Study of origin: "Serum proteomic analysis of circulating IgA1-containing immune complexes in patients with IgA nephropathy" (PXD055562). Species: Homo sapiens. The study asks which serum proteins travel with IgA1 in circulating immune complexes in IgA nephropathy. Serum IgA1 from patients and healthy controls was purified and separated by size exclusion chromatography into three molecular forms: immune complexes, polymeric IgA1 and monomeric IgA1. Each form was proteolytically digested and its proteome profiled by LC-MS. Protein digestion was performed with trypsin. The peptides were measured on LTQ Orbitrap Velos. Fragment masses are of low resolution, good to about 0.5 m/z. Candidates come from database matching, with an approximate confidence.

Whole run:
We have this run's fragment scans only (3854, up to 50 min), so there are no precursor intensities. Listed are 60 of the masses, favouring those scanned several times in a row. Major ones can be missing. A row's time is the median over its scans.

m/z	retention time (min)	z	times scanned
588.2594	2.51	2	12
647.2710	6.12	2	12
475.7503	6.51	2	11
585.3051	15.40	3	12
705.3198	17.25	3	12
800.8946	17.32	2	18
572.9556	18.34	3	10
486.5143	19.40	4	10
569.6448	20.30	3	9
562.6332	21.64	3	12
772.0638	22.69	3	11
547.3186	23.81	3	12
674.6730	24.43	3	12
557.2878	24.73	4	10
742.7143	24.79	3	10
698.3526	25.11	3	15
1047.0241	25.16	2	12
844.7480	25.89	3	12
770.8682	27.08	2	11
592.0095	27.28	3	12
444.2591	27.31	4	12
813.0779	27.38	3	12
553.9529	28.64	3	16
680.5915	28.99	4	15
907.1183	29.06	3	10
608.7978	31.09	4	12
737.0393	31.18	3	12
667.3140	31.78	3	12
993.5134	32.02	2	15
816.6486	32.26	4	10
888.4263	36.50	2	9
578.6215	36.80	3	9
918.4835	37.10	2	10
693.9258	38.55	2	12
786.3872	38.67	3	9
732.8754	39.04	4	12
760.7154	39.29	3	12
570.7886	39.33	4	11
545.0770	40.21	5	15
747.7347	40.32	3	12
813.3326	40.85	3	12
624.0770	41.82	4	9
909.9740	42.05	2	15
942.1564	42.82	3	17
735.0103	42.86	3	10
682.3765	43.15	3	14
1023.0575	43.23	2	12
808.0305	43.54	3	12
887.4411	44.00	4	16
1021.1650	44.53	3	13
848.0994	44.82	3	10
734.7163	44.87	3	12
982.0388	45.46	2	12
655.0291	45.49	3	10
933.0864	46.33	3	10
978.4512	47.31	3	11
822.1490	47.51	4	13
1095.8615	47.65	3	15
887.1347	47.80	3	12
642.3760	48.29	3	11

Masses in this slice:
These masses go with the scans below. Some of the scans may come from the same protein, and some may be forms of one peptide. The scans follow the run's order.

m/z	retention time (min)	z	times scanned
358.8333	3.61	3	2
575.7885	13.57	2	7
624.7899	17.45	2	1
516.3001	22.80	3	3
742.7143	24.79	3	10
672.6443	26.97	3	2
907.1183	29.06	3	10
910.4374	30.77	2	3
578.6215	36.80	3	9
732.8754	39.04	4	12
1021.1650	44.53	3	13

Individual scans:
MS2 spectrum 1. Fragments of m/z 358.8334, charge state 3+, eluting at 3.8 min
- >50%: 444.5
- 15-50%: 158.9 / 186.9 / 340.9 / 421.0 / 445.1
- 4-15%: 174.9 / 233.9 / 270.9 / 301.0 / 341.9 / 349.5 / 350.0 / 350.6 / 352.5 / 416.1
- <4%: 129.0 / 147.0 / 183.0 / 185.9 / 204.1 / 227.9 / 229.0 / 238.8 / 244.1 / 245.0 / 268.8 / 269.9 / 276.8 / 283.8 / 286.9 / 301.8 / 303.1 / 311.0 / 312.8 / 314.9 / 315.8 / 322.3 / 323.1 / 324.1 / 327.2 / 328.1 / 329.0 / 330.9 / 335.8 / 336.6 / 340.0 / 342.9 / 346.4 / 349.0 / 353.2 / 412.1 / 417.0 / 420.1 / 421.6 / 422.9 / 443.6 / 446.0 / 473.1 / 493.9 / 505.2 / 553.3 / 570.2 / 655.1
Fragment matches:
ion	m/z
a2	158.9
y3 2+	174.9
b2	186.9
y2	233.9
y3	349.0
b8 2+	421.0
y8 2+	444.5
Peptide: SVIHCDADSK
ID confidence: 95%
Runners-up: nothing close

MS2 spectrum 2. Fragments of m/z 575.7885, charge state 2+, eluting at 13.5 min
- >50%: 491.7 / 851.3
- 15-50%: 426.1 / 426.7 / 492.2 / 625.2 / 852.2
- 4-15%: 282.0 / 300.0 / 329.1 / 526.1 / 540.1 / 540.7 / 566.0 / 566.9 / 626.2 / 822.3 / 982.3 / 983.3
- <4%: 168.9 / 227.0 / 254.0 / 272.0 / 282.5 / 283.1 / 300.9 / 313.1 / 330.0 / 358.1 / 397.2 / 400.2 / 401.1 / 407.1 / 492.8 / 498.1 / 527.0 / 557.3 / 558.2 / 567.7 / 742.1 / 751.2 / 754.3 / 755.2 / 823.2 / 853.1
Fragment matches:
ion	m/z
b3-H2O	282.0
b3	300.0
y6 2+	313.1
y3	329.1
y4	400.2
y4 isotope	401.1
y8 2+	426.1
y9 2+	491.7
b5	526.1
b5 isotope	527.0
y10 2+	540.1
parent-H2O 2+	566.9
y6	625.2
y6 isotope	626.2
b7	751.2
y7	754.3
y7 isotope	755.2
b8	822.3
b8 isotope	823.2
y8	851.3
y8 isotope	852.2
y9	982.3
y9 isotope	983.3
Peptide: APMPEPQAPGR
ID confidence: 99%
Runners-up: nothing close

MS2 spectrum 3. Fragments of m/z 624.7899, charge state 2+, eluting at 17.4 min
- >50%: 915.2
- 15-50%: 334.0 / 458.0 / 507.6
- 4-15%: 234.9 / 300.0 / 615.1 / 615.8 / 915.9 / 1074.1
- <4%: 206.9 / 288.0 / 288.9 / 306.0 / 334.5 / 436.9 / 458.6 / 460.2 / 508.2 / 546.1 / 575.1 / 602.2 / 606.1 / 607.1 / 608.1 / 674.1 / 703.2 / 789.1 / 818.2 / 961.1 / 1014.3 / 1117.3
Fragment matches:
ion	m/z
a2	206.9
b2	234.9
y2	288.0
a3	306.0
b3	334.0
y8 2+	458.0
y4	460.2
y9 2+	507.6
b5	546.1
y5	575.1
parent-H2O 2+	615.8
b6	674.1
y6	703.2
b7	789.1
y7	818.2
y8	915.2
b9	961.1
y9	1014.3
b10	1074.1
y10	1117.3
Peptide: MCVPDQDTAIR
ID confidence: 99%
Runners-up: nothing close

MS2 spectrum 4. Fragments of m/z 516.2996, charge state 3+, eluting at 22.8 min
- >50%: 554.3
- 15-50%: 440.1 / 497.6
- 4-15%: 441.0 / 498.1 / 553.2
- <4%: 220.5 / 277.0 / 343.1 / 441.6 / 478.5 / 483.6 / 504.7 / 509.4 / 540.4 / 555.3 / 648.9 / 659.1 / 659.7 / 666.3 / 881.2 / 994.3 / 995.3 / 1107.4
Fragment matches:
ion	m/z
y4 2+	220.5
y4	440.1
b8 2+	497.6
y5	553.2
b9 2+	554.3
y6	666.3
b8	994.3
b8 isotope	995.3
b9	1107.4
Peptide: LHRPDVYLLPPAR
ID confidence: 99%
Runners-up: nothing close

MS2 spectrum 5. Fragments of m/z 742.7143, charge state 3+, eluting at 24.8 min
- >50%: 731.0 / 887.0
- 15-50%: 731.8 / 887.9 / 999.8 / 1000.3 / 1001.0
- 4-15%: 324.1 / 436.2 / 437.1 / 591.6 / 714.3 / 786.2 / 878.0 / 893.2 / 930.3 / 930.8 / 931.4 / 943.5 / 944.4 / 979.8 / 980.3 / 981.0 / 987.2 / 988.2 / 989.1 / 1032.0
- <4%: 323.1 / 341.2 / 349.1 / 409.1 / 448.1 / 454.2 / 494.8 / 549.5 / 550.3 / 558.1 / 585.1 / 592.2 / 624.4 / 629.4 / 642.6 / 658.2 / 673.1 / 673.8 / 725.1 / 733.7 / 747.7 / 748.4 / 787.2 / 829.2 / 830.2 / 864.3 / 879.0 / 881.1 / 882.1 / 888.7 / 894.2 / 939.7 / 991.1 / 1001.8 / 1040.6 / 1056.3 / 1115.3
Fragment matches:
ion	m/z
b3-H2O	323.1
b3-NH3	324.1
b3	341.2
y3	349.1
b4-H2O	436.2
y4	448.1
b4	454.2
y5	585.1
y12 2+	673.1
y6	714.3
y13 2+	731.0
y7	829.2
y7 isotope	830.2
b8-NH3	864.3
y16 2+	887.0
y8	930.3
y17 2+	943.5
y9	987.2
y9 isotope	988.2
y18 2+	1000.3
y10	1115.3
Peptide: QVLLPSKDVMQGTDEHVVCK
ID confidence: 99%
Runners-up: nothing close

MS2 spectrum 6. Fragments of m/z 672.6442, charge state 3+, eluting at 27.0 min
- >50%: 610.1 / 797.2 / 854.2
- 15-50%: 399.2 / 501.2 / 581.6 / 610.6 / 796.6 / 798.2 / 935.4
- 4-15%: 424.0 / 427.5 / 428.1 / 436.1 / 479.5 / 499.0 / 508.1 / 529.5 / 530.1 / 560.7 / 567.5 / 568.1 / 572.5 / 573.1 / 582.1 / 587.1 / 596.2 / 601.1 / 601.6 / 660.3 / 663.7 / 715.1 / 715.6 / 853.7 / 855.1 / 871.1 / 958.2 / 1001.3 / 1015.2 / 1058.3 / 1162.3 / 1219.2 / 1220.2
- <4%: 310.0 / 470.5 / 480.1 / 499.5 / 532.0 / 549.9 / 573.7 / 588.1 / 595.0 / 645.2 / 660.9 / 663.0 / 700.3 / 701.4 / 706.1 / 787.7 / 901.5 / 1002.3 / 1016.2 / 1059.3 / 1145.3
Fragment matches:
ion	m/z
y2	310.0
y6 2+	399.2
y3	424.0
y7 2+	427.5
b8 2+	436.1
b9-H2O 2+	470.5
b9 2+	479.5
b10-H2O 2+	499.0
y8 2+	501.2
b10 2+	508.1
y9 2+	529.5
y10 2+	573.1
b11 2+	581.6
y4	587.1
y4 isotope	588.1
b12-H2O 2+ or y16 3+	601.1
b12 2+	610.1
y5	700.3
b14-H2O 2+	706.1
b14 2+	715.1
b15 2+	796.6
y6	797.2
y6 isotope	798.2
b16 2+	853.7
y7	854.2
y7 isotope	855.1
b8	871.1
b17 2+	935.4
b9	958.2
y8	1001.3
y8 isotope	1002.3
b10	1015.2
b10 isotope	1016.2
y9	1058.3
y9 isotope	1059.3
y10	1145.3
b11	1162.3
b12	1219.2
b12 isotope	1220.2
Peptide: DVSHGEM(+15.99)VSGFGPIYNYK
ID confidence: 95%
Runners-up: nothing close

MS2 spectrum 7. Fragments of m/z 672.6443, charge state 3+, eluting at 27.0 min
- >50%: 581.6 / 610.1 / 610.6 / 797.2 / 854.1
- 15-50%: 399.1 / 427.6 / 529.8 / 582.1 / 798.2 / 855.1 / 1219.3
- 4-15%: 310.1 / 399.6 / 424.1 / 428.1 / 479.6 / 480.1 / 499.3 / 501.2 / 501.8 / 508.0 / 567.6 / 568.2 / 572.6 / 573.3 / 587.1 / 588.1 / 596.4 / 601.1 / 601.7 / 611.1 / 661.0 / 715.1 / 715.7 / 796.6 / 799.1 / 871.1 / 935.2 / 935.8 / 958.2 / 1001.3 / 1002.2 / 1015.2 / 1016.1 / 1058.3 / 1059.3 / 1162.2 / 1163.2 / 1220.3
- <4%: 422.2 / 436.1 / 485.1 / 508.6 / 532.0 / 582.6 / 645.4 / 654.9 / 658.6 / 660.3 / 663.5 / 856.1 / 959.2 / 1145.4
The same precursor as scan 6 and at about the same time. The peaks in common include that scan's y6 2+, y7 2+, y8, y8 2+, y9, y9 2+, y10 and y10 2+.
Fragment matches:
ion	m/z
y2	310.1
y6 2+	399.1
y3	424.1
y7 2+	427.6
b8 2+	436.1
b9 2+	479.6
y8 2+	501.2
b10 2+	508.0
y9 2+	529.8
y10 2+	573.3
b11 2+	581.6
y4	587.1
y4 isotope	588.1
b12-H2O 2+ or y16 3+	601.1
b12 2+	610.1
b13 2+	658.6
b14 2+	715.1
b15 2+	796.6
y6	797.2
y6 isotope	798.2
y7 or b16 2+	854.1
b8	871.1
b17 2+	935.8
b9	958.2
b9 isotope	959.2
y8	1001.3
y8 isotope	1002.2
b10	1015.2
b10 isotope	1016.1
y9	1058.3
y9 isotope	1059.3
y10	1145.4
b11	1162.2
b11 isotope	1163.2
b12	1219.3
b12 isotope	1220.3
Peptide: DVSHGEM(+15.99)VSGFGPIYNYK
ID confidence: 98%
Runners-up: nothing close

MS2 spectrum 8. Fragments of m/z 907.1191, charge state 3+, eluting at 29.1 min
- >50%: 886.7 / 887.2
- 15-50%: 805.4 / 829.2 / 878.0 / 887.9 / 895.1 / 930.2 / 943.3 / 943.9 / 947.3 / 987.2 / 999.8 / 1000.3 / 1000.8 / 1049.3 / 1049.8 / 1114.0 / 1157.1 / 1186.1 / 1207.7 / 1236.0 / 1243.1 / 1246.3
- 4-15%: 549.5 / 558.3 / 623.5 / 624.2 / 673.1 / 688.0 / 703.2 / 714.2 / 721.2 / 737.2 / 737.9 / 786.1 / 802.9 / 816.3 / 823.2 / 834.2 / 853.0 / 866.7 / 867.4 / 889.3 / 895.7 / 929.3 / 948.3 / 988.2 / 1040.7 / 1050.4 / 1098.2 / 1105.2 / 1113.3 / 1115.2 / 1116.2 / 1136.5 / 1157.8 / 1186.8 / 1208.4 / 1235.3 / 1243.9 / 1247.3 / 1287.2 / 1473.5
Against scan 5, this peptide measures about 493.21 Da heavier. The peaks in common include scan 5's y6, y7, y8, y9, y12 2+, y16 2+ and y17 2+. Moved by the same mass: scan 5's b3 to 834.2 (b8 here), b4 to 947.3 (b9 here).
Fragment matches:
ion	m/z
y10 2+	558.3
y12 2+	673.1
b13 2+	688.0
b7-H2O	703.2
y6	714.2
b7	721.2
b14 2+	737.2
b15 2+	802.9
y22 3+	805.4
b8-H2O	816.3
y7	829.2
b8	834.2
b16 2+	866.7
y16 2+	886.7
b17 2+	895.7
b9-H2O	929.3
y8	930.2
y17 2+	943.3
b9	947.3
b9 isotope	948.3
y9	987.2
y9 isotope	988.2
y18 2+	999.8
y19 2+	1049.8
y20 2+ or b11-H2O	1113.3
b21 2+	1136.5
y21 2+	1157.1
b22 2+	1186.1
y22 2+	1207.7
b23 2+	1235.3
y23 2+	1243.1
y11	1246.3
y11 isotope	1247.3
b24 2+	1287.2
b14	1473.5
Peptide: YAATSQVLLPSKDVMQGTDEHVVCK
ID confidence: 99%
Runners-up: nothing close

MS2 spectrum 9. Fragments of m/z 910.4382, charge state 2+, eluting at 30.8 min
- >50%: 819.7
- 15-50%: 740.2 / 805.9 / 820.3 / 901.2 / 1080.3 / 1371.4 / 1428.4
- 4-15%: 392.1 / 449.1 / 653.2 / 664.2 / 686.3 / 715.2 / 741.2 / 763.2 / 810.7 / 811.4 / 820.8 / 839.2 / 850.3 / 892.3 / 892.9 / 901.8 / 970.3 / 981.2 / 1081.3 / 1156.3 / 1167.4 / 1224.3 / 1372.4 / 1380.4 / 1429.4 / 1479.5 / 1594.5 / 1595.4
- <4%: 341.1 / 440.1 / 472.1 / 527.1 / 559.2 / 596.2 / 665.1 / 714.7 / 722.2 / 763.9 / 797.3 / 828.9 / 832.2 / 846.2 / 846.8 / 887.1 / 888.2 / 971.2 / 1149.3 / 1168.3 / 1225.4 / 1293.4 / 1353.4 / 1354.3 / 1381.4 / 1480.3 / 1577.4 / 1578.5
Fragment matches:
ion	m/z
b3	341.1
y3	392.1
b4	440.1
y4	449.1
b5	527.1
y5	596.2
y6	653.2
b6	664.2
b6 isotope	665.1
b14 2+	714.7
y7-H2O	722.2
y7	740.2
y7 isotope	741.2
b15 2+	763.2
b16 2+	819.7
b8-H2O	832.2
y8	839.2
y16 2+	846.2
b8	850.3
parent-H2O 2+	901.2
y9	970.3
y9 isotope	971.2
b9	981.2
b10	1080.3
b10 isotope	1081.3
b11-H2O	1149.3
y11	1156.3
b11	1167.4
b11 isotope	1168.3
b12	1224.3
b12 isotope	1225.4
y12	1293.4
b13	1371.4
b13 isotope	1372.4
y13	1380.4
y13 isotope	1381.4
b14	1428.4
b14 isotope	1429.4
y14	1479.5
y14 isotope	1480.3
y15	1594.5
y15 isotope	1595.4
Peptide: KPDVSHGEMVSGFGPIY
ID confidence: 99%
Runners-up: nothing close

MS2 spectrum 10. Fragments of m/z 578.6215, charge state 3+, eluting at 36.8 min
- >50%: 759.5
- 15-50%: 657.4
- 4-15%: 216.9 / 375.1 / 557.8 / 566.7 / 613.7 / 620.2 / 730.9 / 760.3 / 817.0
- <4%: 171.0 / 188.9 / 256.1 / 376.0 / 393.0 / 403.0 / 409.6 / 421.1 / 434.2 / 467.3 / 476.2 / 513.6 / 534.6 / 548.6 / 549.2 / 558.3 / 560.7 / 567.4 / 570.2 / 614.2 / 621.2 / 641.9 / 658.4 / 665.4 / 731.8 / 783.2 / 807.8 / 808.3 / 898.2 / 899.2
Fragment matches:
ion	m/z
b2	216.9
b4-H2O	403.0
y4	434.2
b10-H2O 2+	548.6
b10 2+	557.8
y10 2+	613.7
y5	620.2
y5 isotope	621.2
b11-H2O 2+	641.9
y11 2+	657.4
y12 2+	730.9
y13 2+	759.5
y14 2+	817.0
Peptide: TDGFSSLKDYWSTVK
ID confidence: 99%
Runners-up: nothing close

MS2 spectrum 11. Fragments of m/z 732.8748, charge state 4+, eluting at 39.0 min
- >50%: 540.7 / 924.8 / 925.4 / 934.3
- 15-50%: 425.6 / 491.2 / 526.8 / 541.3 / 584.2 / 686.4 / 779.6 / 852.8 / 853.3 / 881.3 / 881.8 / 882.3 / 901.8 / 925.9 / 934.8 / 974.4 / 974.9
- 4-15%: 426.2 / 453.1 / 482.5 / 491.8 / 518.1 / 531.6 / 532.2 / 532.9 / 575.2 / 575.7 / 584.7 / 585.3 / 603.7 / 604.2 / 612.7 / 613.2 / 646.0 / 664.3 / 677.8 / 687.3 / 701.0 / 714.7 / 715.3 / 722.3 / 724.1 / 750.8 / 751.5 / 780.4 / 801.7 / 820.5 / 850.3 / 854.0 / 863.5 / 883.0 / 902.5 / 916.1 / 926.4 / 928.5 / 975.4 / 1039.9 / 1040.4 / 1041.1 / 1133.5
Fragment matches:
ion	m/z
b9 2+	491.2
b10 2+	540.7
b11 2+	584.2
b12 2+	612.7
y10 2+	646.0
b6	664.3
b13 2+	686.4
b14 2+	714.7
y6	722.3
y13 2+	779.6
y14 2+	852.8
y15 2+	881.8
b17 2+ or y24 3+	901.8
y16 2+	925.4
y25 3+	934.3
y17 2+	974.9
b19 2+ or y18 2+	1039.9
Peptide: KPDVSHGEMVSGFGPIYNYKDTIVFK
ID confidence: 99%
Runners-up: nothing close

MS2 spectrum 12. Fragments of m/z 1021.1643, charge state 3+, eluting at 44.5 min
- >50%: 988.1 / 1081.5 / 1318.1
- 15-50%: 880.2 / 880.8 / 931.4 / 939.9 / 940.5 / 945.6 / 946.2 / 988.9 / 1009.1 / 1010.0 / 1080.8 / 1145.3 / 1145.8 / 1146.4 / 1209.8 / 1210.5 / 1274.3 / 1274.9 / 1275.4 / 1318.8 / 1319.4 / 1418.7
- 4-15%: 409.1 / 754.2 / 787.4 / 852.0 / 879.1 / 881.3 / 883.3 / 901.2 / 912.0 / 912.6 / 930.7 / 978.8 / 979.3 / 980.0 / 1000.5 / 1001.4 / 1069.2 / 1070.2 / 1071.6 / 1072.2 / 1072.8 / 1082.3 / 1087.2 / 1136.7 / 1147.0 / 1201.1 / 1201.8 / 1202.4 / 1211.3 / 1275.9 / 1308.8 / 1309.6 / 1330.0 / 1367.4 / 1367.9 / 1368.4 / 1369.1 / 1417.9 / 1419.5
Fragment matches:
ion	m/z
b4-H2O	409.1
y14 2+	787.4
y15 2+	852.0
y23 3+	879.1
y16 2+	880.8
y17 2+	931.4
y18 2+	988.1
b19-H2O 2+	1069.2
y19-H2O 2+	1072.2
y19 2+	1080.8
y20-H2O 2+	1136.7
y20 2+	1145.8
y21 2+	1210.5
y22 2+	1274.9
y12	1309.6
y23 2+	1318.1
y24 2+	1367.9
Peptide: ILTVSEEEWNTGETYTCVVAHEALPNR
ID confidence: 99%
Runners-up: nothing close

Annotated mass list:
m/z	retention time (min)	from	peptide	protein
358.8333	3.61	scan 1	SVIHCDADSK	C4BPA
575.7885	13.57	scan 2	APMPEPQAPGR	IGHM (or a close relative)
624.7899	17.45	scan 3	MCVPDQDTAIR	IGHM (or a close relative)
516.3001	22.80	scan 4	LHRPDVYLLPPAR	IGHM (or a close relative)
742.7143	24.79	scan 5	QVLLPSKDVMQGTDEHVVCK	IGHM
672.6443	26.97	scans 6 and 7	DVSHGEM(+15.99)VSGFGPIYNYK	C4BPA
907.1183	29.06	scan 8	YAATSQVLLPSKDVMQGTDEHVVCK	IGHM
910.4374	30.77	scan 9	KPDVSHGEMVSGFGPIY	C4BPA
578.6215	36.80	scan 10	TDGFSSLKDYWSTVK	APOC3
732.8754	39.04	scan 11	KPDVSHGEMVSGFGPIYNYKDTIVFK	C4BPA
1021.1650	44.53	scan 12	ILTVSEEEWNTGETYTCVVAHEALPNR	IGHM

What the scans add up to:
- Scans 1, 6, 7, 9 and 11: 4 peptides of C4b-binding protein alpha chain (C4BPA, P04003). These scans cover residues 241-266 and 277-286 of its 597 residues.
- Scans 2, 3, 4, 5, 8 and 12: 6 peptides of Immunoglobulin heavy constant mu (IGHM, P01871). These scans cover residues 65-89, 213-223, 326-338, 381-391 and 397-423 of its 474 residues. 3 of the peptides could also come from a close relative.